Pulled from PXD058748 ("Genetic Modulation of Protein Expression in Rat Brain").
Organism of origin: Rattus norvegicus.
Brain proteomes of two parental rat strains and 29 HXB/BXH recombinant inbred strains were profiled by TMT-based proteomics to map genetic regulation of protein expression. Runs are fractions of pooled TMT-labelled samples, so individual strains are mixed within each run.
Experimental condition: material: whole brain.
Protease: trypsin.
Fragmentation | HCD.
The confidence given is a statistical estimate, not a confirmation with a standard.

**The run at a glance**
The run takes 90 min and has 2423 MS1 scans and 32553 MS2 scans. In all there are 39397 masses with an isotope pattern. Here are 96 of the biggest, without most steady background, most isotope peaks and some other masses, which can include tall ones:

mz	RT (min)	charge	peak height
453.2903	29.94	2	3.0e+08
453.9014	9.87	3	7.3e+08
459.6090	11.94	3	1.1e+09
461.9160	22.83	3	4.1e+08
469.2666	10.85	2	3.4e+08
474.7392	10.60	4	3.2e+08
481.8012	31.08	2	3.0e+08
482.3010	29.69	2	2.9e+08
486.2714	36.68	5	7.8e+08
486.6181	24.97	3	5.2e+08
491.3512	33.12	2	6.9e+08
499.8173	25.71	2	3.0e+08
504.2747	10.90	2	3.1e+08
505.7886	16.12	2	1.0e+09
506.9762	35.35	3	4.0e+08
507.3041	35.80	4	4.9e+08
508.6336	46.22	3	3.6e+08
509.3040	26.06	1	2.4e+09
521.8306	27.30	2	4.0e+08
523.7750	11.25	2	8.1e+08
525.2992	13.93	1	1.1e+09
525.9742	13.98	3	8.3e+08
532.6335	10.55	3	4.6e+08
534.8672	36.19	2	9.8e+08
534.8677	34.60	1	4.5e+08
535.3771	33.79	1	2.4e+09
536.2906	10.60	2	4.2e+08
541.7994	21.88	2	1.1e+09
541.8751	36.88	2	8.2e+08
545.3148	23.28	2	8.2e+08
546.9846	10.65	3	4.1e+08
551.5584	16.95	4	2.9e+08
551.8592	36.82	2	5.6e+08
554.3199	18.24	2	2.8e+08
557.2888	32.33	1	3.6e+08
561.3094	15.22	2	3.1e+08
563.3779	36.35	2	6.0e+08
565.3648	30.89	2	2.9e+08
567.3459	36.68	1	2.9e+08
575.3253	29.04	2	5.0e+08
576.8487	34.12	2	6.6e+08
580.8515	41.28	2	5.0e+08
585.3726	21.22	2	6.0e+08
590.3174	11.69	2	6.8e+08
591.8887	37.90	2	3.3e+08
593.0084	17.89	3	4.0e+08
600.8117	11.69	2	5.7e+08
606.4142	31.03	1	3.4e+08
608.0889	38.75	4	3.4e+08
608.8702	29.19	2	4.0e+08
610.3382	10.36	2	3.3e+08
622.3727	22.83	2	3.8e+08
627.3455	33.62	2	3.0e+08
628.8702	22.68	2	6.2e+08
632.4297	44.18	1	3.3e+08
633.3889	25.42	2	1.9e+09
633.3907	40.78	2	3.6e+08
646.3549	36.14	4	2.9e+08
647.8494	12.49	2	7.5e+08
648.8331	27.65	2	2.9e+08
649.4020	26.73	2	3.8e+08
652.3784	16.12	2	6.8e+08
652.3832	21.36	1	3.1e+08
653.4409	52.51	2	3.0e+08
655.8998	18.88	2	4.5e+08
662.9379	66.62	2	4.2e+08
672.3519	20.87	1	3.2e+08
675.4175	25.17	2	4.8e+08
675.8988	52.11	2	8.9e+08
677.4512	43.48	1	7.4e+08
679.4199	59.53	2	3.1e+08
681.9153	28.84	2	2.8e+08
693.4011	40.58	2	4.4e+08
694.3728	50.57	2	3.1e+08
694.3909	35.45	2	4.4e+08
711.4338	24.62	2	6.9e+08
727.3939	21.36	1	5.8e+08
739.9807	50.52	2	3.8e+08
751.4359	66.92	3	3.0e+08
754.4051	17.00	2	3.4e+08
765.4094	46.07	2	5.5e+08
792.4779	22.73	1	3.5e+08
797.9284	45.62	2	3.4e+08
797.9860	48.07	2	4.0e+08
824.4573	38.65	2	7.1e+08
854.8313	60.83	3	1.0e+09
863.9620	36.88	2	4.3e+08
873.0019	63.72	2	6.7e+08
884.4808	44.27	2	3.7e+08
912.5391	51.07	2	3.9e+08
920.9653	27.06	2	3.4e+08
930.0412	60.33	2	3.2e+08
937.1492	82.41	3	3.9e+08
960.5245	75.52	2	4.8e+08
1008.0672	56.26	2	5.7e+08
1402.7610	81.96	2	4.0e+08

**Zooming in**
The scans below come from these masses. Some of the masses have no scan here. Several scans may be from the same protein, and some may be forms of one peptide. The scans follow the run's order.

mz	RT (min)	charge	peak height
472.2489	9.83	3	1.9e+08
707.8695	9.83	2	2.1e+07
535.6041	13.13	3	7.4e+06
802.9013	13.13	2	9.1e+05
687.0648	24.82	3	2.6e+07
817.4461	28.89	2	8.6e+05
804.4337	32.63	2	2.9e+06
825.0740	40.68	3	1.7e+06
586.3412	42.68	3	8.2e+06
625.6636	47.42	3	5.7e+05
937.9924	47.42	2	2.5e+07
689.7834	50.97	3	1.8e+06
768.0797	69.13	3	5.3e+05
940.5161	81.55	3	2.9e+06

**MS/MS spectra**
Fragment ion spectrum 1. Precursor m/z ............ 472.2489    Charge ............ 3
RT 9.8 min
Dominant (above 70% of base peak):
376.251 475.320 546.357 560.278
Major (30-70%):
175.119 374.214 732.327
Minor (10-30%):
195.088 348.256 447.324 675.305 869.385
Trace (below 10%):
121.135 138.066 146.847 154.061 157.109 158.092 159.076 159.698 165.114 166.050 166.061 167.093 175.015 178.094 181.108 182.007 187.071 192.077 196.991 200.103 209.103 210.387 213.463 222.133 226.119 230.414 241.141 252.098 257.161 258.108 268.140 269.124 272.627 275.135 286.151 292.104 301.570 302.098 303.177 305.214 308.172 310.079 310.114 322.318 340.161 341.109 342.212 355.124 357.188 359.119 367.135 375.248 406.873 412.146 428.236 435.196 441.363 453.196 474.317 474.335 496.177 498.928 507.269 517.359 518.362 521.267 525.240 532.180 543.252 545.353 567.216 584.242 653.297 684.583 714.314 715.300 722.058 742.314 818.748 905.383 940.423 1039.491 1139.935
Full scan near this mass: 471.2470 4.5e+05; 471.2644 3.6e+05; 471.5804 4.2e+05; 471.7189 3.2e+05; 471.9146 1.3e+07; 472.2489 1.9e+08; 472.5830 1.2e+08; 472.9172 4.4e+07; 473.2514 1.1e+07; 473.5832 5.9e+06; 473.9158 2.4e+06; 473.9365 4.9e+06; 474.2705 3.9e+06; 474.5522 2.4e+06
Peak labels: y1-H2O at 157.109, y1-NH3 at 158.092, int(GE-CO) at 159.076, int(HG-CO) at 167.093, y1 at 175.119, int(AH-CO) at 181.108, int(GE) at 187.071, int(HG) at 195.088, int(AQ) at 200.103, int(AH) at 209.103, int(GEA) at 258.108, y2-NH3 at 286.151, int(DGE) at 302.098, y2 at 303.177, tag ion at 305.214, int(VAH) at 308.172, int(HGD) at 310.114, b4++ at 342.212, a1 at 348.256, y3-NH3 at 357.188, int(GDGE) at 359.119, int(HGDG) at 367.135, y3 at 374.214, b1 at 376.251, b6++ at 428.236, y8++ at 435.196, a2 at 447.324, b2 at 475.320, a3 at 518.362, b8++ at 521.267, y5-NH3 at 543.252, b3 at 546.357, y5 at 560.278, y6 at 675.305, y7-H2O at 714.314, y7-NH3 at 715.300, y7 at 732.327, y8 at 869.385, y9 at 940.423, y10 at 1039.491
Likeliest peptide: (tmtpro)-AVAHGDGEAQR
Match probability: 0.99

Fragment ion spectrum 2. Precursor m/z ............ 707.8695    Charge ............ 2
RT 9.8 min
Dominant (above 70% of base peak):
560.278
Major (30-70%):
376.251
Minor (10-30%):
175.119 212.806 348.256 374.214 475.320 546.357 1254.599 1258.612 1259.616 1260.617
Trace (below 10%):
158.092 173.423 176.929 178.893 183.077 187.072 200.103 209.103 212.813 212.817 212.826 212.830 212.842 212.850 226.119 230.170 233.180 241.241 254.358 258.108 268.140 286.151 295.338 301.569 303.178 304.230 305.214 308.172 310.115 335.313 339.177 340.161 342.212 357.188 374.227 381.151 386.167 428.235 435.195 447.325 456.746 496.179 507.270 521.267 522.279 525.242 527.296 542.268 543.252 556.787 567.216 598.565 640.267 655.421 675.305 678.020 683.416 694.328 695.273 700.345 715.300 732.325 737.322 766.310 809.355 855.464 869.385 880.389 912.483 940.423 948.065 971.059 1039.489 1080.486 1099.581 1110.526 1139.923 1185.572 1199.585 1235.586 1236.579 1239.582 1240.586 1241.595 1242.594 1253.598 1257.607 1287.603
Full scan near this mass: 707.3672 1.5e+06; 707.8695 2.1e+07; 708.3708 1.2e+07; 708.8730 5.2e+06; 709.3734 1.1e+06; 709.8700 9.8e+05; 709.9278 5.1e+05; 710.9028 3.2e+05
The same neutral mass as scan 1, at another charge and at about the same time. Shared peaks include that scan's y3, y5, y6, y7, y8, y8++, y9 and y10.
Peak labels: y1-NH3 at 158.092, y1 at 175.119, int(GE) at 187.072, int(AQ) at 200.103, int(AH) at 209.103, int(GEA) at 258.108, y2-NH3 at 286.151, y2 at 303.178, tag ion at 305.214, int(VAH) at 308.172, int(HGD) at 310.115, a1 at 348.256, y3-NH3 at 357.188, y3 at 374.214, b1 at 376.251, int(AHGD) at 381.151, int(GEAQ) at 386.167, b6++ at 428.235, y8++ at 435.195, a2 at 447.325, b7++ at 456.746, b2 at 475.320, b8++ at 521.267, y5-H2O at 542.268, y5-NH3 at 543.252, b3 at 546.357, b9++ at 556.787, y5 at 560.278, a4 at 655.421, y6 at 675.305, b4 at 683.416, y7-NH3 at 715.300, y7 at 732.325, b6 at 855.464, y8 at 869.385, b7 at 912.483, y9 at 940.423, y10 at 1039.489
Likeliest peptide: (tmtpro)-AVAHGDGEAQR
Match probability: 0.99

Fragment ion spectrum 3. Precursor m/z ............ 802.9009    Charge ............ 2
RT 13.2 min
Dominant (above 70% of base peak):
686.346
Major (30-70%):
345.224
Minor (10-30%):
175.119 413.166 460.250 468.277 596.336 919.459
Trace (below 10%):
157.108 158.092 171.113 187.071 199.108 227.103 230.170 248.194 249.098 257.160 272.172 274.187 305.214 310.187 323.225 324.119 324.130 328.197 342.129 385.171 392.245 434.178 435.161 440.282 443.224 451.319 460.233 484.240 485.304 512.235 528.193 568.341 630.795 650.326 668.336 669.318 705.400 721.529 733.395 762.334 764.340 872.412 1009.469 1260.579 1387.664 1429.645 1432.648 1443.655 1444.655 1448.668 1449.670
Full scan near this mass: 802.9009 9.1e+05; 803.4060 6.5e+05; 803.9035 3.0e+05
Peak labels: y1-H2O at 157.108, y1-NH3 at 158.092, int(AV) at 171.113, y1 at 175.119, int(AD) at 187.071, int(PE-CO) at 199.108, int(PE) at 227.103, y2-NH3 at 257.160, y2 at 274.187, tag ion at 305.214, int(DPE-H2O) at 324.119, int(HAD) at 324.130, y3-NH3 at 328.197, int(DPE) at 342.129, y3 at 345.224, int(ADPE) at 413.166, a1 at 440.282, y4-NH3 at 443.224, b5++ at 460.233, y4 at 460.250, b1 at 468.277, int(PEDAV) at 512.235, a2 at 568.341, b2 at 596.336, b8++ at 630.795, y6-H2O at 668.336, y6-NH3 at 669.318, y6 at 686.346, a3 at 705.400, b3 at 733.395, y8 at 872.412, b5 at 919.459, y9 at 1009.469, b8 at 1260.579
Likeliest peptide: (tmtpro)-YQHADPEDAVR
Match probability: 0.99

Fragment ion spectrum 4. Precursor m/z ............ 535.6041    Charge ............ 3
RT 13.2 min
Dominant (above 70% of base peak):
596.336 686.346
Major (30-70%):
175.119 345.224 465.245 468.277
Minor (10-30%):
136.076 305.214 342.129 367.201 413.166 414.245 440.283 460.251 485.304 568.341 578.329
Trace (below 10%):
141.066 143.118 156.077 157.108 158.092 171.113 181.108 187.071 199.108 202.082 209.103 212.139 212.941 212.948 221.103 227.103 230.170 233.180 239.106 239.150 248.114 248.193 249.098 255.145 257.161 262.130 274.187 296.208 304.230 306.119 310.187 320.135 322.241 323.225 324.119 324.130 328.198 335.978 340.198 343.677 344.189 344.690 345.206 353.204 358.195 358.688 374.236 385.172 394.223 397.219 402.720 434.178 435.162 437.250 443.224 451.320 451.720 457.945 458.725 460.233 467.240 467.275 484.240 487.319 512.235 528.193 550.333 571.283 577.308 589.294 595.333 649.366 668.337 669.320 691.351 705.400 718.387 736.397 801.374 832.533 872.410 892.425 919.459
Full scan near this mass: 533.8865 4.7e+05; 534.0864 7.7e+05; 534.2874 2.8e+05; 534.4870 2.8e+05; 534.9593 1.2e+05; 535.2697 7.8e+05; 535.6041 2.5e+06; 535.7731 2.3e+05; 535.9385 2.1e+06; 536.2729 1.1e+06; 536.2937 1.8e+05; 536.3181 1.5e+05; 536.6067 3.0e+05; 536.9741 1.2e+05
Same neutral mass as scan 3, at another charge and at about the same time. Recurring here: that scan's b5, b5++, y1, y2, y3, y4, y6 and y8.
Peak labels: immonium Y at 136.076, int(AV-CO) at 143.118, y1-H2O at 157.108, y1-NH3 at 158.092, int(AV) at 171.113, y1 at 175.119, int(HA-CO) at 181.108, int(AD) at 187.071, int(PE-CO) at 199.108, int(HA) at 209.103, int(PE) at 227.103, y2-NH3 at 257.161, y2 at 274.187, tag ion at 305.214, int(DPE-H2O) at 324.119, int(HAD) at 324.130, y3-NH3 at 328.198, int(DPE) at 342.129, y6++ at 343.677, y3 at 345.224, b3-H2O++ at 358.195, b3-NH3++ at 358.688, b3++ at 367.201, b4++ at 402.720, int(ADPE) at 413.166, a1 at 440.283, y4-NH3 at 443.224, b5-NH3++ at 451.720, b5++ at 460.233, y4 at 460.251, b1 at 468.277, int(PEDAV) at 512.235, a2 at 568.341, y5-H2O at 571.283, b2-H2O at 578.329, y5 at 589.294, b2 at 596.336, y6-H2O at 668.337, y6-NH3 at 669.320, y6 at 686.346, a3 at 705.400, y7 at 801.374, y8 at 872.410, b5 at 919.459
Likeliest peptide: (tmtpro)-YQHADPEDAVR
Match probability: 0.99

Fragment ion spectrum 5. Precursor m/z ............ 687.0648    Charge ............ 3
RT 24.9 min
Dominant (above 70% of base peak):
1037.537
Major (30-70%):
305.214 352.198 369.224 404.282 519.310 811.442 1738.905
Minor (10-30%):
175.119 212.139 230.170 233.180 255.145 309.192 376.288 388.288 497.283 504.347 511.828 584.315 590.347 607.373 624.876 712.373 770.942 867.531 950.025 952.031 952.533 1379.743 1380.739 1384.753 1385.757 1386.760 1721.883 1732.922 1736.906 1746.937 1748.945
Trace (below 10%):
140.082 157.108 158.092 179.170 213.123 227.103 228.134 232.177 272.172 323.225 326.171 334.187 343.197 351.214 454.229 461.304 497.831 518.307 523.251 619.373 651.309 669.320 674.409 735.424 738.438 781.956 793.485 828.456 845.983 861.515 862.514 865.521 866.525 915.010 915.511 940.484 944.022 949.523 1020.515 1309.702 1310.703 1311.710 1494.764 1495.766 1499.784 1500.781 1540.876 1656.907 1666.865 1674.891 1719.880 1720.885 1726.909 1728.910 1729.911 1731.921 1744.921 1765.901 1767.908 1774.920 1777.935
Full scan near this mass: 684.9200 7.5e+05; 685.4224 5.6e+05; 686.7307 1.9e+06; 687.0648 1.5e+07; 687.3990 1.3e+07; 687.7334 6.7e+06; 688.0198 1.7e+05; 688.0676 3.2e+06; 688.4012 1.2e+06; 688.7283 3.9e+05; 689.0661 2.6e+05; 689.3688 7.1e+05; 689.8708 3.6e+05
Peak labels: y1-H2O at 157.108, y1-NH3 at 158.092, y1 at 175.119, int(PE) at 227.103, int(VQ) at 228.134, y2-NH3 at 255.145, y2 at 272.172, tag ion at 305.214, int(PEV) at 326.171, y3-H2O at 351.214, y3-NH3 at 352.198, y3 at 369.224, a1 at 376.288, b1 at 404.282, int(PEVQ) at 454.229, y4 at 497.283, int(AK(tmtpro)) at 504.347, b4++ at 511.828, b2 at 519.310, y5 at 584.315, b3 at 590.347, int(DAK(tmtpro)) at 619.373, b6++ at 624.876, int(PEVQSQ) at 669.320, b7++ at 674.409, y6 at 712.373, y10++ at 735.424, b8++ at 738.438, y11++ at 770.942, b9++ at 781.956, y7 at 811.442, y12++ at 828.456, b10++ at 845.983, y8 at 940.484, y9-NH3 at 1020.515, y9 at 1037.537, y11 at 1540.876
Likeliest peptide: (tmtpro)-VDAK(tmtpro)PEVQSQPPR
Match probability: 0.99

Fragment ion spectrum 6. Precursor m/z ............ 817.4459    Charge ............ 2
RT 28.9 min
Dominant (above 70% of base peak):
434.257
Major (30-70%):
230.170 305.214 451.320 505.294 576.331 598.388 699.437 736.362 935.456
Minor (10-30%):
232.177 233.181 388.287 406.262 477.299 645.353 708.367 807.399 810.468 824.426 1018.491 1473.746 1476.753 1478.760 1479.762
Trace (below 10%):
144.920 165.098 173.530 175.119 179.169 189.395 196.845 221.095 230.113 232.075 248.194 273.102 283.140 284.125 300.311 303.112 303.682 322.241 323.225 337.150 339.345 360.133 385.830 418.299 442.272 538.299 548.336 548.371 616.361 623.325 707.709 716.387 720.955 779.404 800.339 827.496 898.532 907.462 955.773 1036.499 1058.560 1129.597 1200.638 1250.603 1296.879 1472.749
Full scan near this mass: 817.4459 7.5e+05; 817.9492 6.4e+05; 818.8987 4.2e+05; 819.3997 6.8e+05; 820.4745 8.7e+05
Peak labels: int(QT) at 230.113, int(AC(cam)) at 232.075, int(AAC(cam)) at 303.112, tag ion at 305.214, int(C(cam)AQ) at 360.133, a1 at 406.262, b1 at 434.257, y1 at 451.320, a2 at 477.299, b2 at 505.294, a3 at 548.336, b3 at 576.331, y2 at 598.388, y3 at 699.437, a4 at 708.367, b4 at 736.362, a5 at 779.404, b5 at 807.399, y4-NH3 at 810.468, y4 at 827.496, y5 at 898.532, a6 at 907.462, b6 at 935.456, b7-H2O at 1018.491, b7 at 1036.499, y6 at 1058.560, y7 at 1129.597, y8 at 1200.638
Likeliest peptide: (tmtpro)-EAAC(cam)AQTFK(tmtpro)
Match probability: 0.99

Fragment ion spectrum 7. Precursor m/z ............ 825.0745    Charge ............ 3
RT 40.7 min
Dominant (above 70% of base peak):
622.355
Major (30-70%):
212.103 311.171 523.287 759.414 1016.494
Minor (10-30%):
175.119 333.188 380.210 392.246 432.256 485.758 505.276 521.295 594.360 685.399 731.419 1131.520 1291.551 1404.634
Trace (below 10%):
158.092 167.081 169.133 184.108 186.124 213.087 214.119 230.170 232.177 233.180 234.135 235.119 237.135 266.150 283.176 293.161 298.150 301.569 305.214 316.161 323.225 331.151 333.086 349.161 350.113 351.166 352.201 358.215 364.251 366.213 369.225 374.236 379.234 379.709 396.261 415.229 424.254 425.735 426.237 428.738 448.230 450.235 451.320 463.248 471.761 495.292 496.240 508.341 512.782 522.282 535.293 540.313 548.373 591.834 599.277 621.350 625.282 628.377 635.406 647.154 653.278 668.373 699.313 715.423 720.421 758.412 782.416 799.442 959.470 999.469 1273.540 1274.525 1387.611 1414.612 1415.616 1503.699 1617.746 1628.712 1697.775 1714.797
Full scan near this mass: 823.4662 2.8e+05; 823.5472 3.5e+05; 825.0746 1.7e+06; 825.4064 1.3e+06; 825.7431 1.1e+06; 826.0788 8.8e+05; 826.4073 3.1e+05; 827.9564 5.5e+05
Peak labels: y1-NH3 at 158.092, y1 at 175.119, int(PN-CO) at 184.108, int(NV-CO) at 186.124, int(PN) at 212.103, int(NV) at 214.119, int(HP) at 235.119, int(VH) at 237.135, tag ion at 305.214, int(PNV) at 311.171, y3-NH3 at 316.161, int(C(cam)DG) at 333.086, y3 at 333.188, int(HPN) at 349.161, a1 at 364.251, b4++ at 380.210, b1 at 392.246, y4-NH3 at 415.229, int(PNVI) at 424.254, b5++ at 428.738, y4 at 432.256, int(VHPN) at 448.230, b6++ at 485.758, a2 at 495.292, b2-H2O at 505.276, b2 at 523.287, b7++ at 535.293, b8++ at 591.834, a3 at 594.360, b3 at 622.355, y6 at 628.377, y7-NH3 at 668.373, y7 at 685.399, int(PNVIC(cam)D) at 699.313, a4 at 731.419, b4 at 759.414, y8-NH3 at 782.416, y8 at 799.442, y9 at 959.470, y10-NH3 at 999.469, y10 at 1016.494, y11 at 1131.520, y12-H2O at 1273.540, y12-NH3 at 1274.525, y12 at 1291.551, y13-NH3 at 1387.611, y13 at 1404.634, y14 at 1503.699, y15 at 1617.746, y16-NH3 at 1697.775, y16 at 1714.797
Likeliest peptide: (tmtpro)-SMVHPNVIC(cam)DGC(cam)NGPVVGTR
Match probability: 0.99

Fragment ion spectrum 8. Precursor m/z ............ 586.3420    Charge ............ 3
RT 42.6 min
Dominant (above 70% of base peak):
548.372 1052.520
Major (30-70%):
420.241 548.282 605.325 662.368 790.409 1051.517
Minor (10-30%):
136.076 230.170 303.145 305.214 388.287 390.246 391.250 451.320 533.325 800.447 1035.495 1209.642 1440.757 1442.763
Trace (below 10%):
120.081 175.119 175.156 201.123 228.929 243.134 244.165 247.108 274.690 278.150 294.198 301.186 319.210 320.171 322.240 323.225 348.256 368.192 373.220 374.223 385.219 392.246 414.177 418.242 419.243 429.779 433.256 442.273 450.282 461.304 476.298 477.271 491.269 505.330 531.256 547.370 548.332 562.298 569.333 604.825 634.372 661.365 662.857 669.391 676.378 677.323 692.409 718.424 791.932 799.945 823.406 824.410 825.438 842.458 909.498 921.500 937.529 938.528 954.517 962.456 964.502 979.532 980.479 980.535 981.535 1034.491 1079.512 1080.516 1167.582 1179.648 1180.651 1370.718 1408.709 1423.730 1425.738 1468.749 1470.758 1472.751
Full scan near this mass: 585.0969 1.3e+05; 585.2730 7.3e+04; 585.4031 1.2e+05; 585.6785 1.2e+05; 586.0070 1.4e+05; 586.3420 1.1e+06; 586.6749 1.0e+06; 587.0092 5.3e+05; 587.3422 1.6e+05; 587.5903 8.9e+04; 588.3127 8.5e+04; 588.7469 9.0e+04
Peak labels: immonium Y at 136.076, y2++ at 274.690, tag ion at 305.214, int(RLD) at 385.219, a1 at 392.246, b1 at 420.241, int(YRL) at 433.256, y1 at 451.320, b5++ at 491.269, a2 at 505.330, b2 at 533.325, int(YRLD) at 548.282, y6++ at 548.332, y2 at 548.372, int(LEYR) at 562.298, b7++ at 605.325, a3 at 634.372, b3 at 662.368, y8++ at 669.391, b4 at 825.438, b5-NH3 at 964.502, b5 at 981.535, b7 at 1209.642
Likeliest peptide: (tmtpro)-DLEYRLDPK(tmtpro)
Match probability: 0.99

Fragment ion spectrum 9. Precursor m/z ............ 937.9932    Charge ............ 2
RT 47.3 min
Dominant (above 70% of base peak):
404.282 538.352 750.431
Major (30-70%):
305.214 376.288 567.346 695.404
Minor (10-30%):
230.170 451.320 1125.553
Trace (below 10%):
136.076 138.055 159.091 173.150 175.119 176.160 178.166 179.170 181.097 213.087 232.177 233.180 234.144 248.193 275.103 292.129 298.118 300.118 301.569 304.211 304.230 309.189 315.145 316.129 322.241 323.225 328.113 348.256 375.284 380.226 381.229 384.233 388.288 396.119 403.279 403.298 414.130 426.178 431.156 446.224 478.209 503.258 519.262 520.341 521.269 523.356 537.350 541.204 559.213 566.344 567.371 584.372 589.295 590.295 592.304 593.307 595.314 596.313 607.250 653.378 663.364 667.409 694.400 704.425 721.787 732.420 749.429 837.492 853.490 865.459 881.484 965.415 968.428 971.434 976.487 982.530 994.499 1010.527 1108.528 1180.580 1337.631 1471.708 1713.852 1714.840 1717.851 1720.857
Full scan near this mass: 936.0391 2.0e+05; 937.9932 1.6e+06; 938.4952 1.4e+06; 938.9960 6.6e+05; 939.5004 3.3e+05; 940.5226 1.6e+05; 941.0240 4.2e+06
Peak labels: immonium Y at 136.076, immonium W at 159.091, int(DP) at 213.087, int(YQ) at 292.129, int(WE-H2O) at 298.118, int(PDS) at 300.118, tag ion at 305.214, int(QW) at 315.145, int(WE) at 316.129, int(DPD) at 328.113, a1 at 376.288, b1 at 404.282, int(WED) at 431.156, y1 at 451.320, int(YQW) at 478.209, y2-H2O at 520.341, y2 at 538.352, int(QWED) at 559.213, b2 at 567.346, int(YQWE) at 607.250, y3 at 653.378, a3 at 667.409, b3 at 695.404, y4-H2O at 732.420, y4 at 750.431, a4 at 853.490, y5 at 865.459, b4 at 881.484, y6-H2O at 976.487, a5 at 982.530, y6 at 994.499, b5 at 1010.527, b6-NH3 at 1108.528, b6 at 1125.553, y7 at 1180.580, b8 at 1337.631, y9 at 1471.708
Likeliest peptide: (tmtpro)-VYQWEDPDSK(tmtpro)
Match probability: 0.99

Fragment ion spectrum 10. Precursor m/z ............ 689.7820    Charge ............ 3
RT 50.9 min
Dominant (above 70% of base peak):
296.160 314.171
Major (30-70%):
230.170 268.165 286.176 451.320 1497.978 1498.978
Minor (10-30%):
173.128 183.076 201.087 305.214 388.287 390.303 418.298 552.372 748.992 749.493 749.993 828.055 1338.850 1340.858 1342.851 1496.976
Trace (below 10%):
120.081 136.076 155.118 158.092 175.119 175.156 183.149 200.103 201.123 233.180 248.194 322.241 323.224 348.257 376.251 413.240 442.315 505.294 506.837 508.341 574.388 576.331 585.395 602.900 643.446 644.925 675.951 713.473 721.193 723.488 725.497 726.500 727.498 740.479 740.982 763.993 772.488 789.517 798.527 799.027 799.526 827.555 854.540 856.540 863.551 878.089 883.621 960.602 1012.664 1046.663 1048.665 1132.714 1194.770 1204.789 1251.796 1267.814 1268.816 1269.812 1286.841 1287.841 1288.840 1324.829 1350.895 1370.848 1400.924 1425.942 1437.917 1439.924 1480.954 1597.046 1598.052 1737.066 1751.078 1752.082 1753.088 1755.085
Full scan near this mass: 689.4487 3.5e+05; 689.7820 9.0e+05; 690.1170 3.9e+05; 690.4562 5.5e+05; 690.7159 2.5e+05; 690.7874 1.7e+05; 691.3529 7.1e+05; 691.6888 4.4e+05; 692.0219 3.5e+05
Peak labels: b2-H2O at 183.076, b2 at 201.087, a3 at 286.176, b3-H2O at 296.160, tag ion at 305.214, b3 at 314.171, b4 at 413.240, y2++ at 442.315, y1 at 451.320, y3++ at 506.837, y7+++ at 585.395, int(PLK(tmtpro)) at 643.446, int(PLK(tmtpro)E) at 772.488, y6++ at 828.055, y2 at 883.621, y3 at 1012.664, int(PLK(tmtpro)EK(tmtpro)) at 1204.789
Likeliest peptide: (ac)-ASIVPLK(tmtpro)EK(tmtpro)K(tmtpro)
Match probability: 0.98

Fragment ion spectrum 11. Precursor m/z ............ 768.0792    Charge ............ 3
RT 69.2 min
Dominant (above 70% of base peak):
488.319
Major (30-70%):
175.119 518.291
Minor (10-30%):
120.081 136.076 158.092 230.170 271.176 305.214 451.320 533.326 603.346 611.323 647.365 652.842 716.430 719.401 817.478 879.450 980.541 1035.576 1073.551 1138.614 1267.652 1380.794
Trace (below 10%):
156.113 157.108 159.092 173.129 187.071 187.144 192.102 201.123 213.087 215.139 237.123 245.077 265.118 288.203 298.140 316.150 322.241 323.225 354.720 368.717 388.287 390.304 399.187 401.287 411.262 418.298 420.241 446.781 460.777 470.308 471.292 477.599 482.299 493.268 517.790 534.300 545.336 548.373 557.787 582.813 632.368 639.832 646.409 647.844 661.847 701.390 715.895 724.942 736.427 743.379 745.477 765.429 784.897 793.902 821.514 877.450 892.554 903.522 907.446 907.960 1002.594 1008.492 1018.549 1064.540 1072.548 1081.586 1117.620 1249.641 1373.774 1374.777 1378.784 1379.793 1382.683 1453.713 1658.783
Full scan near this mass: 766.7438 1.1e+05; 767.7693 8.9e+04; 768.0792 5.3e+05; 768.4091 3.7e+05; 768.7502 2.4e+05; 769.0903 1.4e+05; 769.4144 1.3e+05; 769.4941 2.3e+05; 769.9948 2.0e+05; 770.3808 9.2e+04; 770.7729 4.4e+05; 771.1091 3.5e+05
Peak labels: immonium Y at 136.076, y1-H2O at 157.108, y1-NH3 at 158.092, int(SI-CO) at 173.129, y1 at 175.119, int(AD) at 187.071, int(TL-CO) at 187.144, int(SI) at 201.123, int(TL) at 215.139, int(TY-CO) at 237.123, int(DE) at 245.077, int(TY) at 265.118, y2-NH3 at 271.176, y2 at 288.203, int(LDS-H2O) at 298.140, tag ion at 305.214, int(LDS) at 316.150, b4++ at 368.717, y3 at 401.287, b6++ at 460.777, y4-H2O at 470.308, y4-NH3 at 471.292, y4 at 488.319, b7++ at 518.291, b2-NH3 at 545.336, b8++ at 582.813, y5 at 603.346, b9++ at 611.323, b3-NH3 at 632.368, b10-H2O++ at 652.842, b10++ at 661.847, y6 at 716.430, b4-NH3 at 719.401, b4 at 736.427, b11++ at 743.379, b12-H2O++ at 784.897, b12++ at 793.902, y7 at 817.478, b6-NH3 at 903.522, b14++ at 907.960, y8 at 980.541, b7-NH3 at 1018.549, b7 at 1035.576, y9 at 1081.586, y10 at 1138.614, y11-H2O at 1249.641, y11 at 1267.652, y12 at 1382.683, y13 at 1453.713
Likeliest peptide: (tmtpro)-RTSSIADEGTYTLDSILR
Match probability: 0.99

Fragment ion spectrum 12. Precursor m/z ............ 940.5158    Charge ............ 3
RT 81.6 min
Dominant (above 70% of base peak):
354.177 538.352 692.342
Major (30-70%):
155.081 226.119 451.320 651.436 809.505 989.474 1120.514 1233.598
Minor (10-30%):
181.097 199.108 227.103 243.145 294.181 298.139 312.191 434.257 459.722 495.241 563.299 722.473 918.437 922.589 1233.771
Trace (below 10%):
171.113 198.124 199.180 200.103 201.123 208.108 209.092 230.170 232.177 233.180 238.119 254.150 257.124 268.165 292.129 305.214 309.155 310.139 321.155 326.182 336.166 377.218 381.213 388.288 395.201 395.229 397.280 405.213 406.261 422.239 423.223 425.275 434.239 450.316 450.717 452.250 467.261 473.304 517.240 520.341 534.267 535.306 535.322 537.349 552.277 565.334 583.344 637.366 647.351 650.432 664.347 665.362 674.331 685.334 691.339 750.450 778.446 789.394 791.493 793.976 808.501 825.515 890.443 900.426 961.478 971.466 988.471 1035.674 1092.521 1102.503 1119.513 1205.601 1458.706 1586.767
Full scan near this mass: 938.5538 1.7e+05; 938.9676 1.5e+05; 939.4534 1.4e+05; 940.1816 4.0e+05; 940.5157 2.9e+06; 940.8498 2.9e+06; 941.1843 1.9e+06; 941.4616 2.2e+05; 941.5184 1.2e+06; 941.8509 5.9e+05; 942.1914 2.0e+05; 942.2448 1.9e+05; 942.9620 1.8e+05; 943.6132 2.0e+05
Peak labels: int(PG) at 155.081, int(PT-CO) at 171.113, int(PT-H2O) at 181.097, int(QP-CO) at 198.124, int(PT) at 199.108, int(AQ) at 200.103, int(IS) at 201.123, int(EP-H2O) at 209.092, int(QP) at 226.119, int(EP) at 227.103, int(GAQ) at 257.124, int(LPG) at 268.165, int(PTL-H2O) at 294.181, int(PEA) at 298.139, tag ion at 305.214, int(PTL) at 312.191, int(PGAQ) at 354.177, a1 at 406.261, int(PTLI) at 425.275, b1 at 434.257, y1 at 451.320, y2-H2O at 520.341, a2 at 535.306, y2 at 538.352, int(PGAQPT) at 552.277, b2 at 563.299, int(PTLISA) at 583.344, y3 at 651.436, a3 at 664.347, b3-H2O at 674.331, b3 at 692.342, y4 at 722.473, b4 at 789.394, y5-H2O at 791.493, y13++ at 793.976, y5 at 809.505, a5 at 890.443, b5-H2O at 900.426, b5 at 918.437, y6 at 922.589, a6 at 961.478, b6-H2O at 971.466, b6 at 989.474, y7 at 1035.674, a7 at 1092.521, b7-H2O at 1102.503, b7 at 1120.514, a8 at 1205.601, b8 at 1233.598, y9 at 1233.771, b11 at 1458.706, b12 at 1586.767
Likeliest peptide: (tmtpro)-EEEPEAMLPGAQPTLISAISK(tmtpro)
Match probability: 0.99

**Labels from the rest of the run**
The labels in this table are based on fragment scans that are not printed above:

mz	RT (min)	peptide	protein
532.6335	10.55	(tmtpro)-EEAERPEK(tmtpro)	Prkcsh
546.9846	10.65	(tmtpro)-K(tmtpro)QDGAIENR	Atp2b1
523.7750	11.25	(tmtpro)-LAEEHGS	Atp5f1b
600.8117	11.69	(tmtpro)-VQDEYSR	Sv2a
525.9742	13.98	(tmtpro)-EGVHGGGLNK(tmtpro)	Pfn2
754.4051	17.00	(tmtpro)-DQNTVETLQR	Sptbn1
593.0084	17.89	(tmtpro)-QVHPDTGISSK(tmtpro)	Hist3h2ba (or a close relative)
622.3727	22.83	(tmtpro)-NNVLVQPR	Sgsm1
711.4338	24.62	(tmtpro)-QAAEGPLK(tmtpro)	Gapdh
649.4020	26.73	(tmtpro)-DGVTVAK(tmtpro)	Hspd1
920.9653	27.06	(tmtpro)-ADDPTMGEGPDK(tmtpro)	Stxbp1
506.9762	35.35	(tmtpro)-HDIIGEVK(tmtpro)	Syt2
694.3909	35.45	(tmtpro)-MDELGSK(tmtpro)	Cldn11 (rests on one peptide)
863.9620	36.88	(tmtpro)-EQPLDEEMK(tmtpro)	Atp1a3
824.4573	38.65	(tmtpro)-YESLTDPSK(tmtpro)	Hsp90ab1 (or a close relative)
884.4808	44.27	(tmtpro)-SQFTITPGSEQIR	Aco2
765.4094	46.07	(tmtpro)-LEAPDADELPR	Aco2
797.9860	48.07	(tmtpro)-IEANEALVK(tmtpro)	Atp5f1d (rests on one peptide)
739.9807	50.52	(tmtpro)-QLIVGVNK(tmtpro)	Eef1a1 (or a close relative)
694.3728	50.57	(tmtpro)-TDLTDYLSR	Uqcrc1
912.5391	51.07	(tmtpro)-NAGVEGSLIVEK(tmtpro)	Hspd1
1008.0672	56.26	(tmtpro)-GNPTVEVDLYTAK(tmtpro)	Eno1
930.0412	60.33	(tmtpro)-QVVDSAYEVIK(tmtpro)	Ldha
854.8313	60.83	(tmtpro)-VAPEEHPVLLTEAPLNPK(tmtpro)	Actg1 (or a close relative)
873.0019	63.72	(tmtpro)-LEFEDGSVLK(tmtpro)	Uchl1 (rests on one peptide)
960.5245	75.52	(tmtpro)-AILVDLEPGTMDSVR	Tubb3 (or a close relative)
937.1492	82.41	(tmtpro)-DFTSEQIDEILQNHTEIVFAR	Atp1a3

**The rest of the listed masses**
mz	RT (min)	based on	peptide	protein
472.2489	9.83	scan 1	(tmtpro)-AVAHGDGEAQR	Fasn
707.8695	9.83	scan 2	(tmtpro)-AVAHGDGEAQR	Fasn
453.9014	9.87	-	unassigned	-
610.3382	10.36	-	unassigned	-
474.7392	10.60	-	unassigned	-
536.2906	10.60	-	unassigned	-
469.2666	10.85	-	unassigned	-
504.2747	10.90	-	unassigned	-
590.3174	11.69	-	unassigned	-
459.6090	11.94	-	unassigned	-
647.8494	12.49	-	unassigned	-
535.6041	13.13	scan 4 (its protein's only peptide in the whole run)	(tmtpro)-YQHADPEDAVR	Napepld (rests on one peptide)
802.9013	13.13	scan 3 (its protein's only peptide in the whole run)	(tmtpro)-YQHADPEDAVR	Napepld (rests on one peptide)
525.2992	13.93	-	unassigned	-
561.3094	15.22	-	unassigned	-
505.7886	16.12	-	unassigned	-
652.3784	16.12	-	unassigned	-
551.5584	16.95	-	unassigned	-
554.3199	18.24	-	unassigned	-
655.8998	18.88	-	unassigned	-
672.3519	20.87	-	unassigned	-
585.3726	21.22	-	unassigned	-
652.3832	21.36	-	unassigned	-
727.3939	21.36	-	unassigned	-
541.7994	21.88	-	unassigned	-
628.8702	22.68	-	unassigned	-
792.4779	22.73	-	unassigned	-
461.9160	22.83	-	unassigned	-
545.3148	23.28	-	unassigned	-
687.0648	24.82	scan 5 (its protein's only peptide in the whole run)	(tmtpro)-VDAK(tmtpro)PEVQSQPPR	G3bp2 (rests on one peptide)
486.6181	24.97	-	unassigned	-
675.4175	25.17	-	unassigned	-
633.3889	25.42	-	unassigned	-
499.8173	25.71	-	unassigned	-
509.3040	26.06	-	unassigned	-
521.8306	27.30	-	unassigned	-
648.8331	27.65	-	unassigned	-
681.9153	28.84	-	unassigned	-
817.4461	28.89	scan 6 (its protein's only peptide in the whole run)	(tmtpro)-EAAC(cam)AQTFK(tmtpro)	Coq8b (rests on one peptide)
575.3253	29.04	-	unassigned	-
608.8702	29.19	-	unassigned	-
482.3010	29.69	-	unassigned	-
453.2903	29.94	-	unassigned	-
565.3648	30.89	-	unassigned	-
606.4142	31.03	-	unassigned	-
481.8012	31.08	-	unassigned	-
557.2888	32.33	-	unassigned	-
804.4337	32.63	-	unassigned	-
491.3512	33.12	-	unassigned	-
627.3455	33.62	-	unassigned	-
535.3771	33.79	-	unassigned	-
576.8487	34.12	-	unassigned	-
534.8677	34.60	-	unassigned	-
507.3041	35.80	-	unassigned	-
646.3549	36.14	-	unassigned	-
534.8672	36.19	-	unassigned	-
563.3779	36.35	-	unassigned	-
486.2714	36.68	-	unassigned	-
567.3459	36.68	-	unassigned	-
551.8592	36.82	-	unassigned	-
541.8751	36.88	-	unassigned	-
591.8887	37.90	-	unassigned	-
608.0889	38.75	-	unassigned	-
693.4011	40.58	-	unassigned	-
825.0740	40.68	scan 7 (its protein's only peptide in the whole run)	(tmtpro)-SMVHPNVIC(cam)DGC(cam)NGPVVGTR	Sqstm1 (rests on one peptide)
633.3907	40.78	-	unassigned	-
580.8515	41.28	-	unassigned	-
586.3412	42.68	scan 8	(tmtpro)-DLEYRLDPK(tmtpro)	Myo5a
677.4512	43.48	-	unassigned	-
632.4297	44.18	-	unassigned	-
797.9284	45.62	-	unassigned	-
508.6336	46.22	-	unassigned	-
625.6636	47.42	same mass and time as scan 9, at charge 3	(tmtpro)-VYQWEDPDSK(tmtpro)	Fasn
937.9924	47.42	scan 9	(tmtpro)-VYQWEDPDSK(tmtpro)	Fasn
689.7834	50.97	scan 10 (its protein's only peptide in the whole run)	(ac)-ASIVPLK(tmtpro)EK(tmtpro)K(tmtpro)	Atp5mf (rests on one peptide)
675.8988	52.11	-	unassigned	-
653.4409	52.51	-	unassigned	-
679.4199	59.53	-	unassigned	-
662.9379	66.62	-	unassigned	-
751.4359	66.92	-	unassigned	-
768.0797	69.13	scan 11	(tmtpro)-RTSSIADEGTYTLDSILR	Myo5a
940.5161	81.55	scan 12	(tmtpro)-EEEPEAMLPGAQPTLISAISK(tmtpro)	Fasn
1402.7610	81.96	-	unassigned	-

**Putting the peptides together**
- Scans 1, 2, 9 and 12: 3 peptides of Fatty acid synthase (Fasn, P12785). These scans cover residues 958-967, 1852-1872 and 2110-2120 of its 2505 residues.
- Scans 8 and 11: 2 peptides of Unconventional myosin-Va (Myo5a, Q9QYF3). These scans cover residues 47-55 and 1622-1639 of its 1828 residues.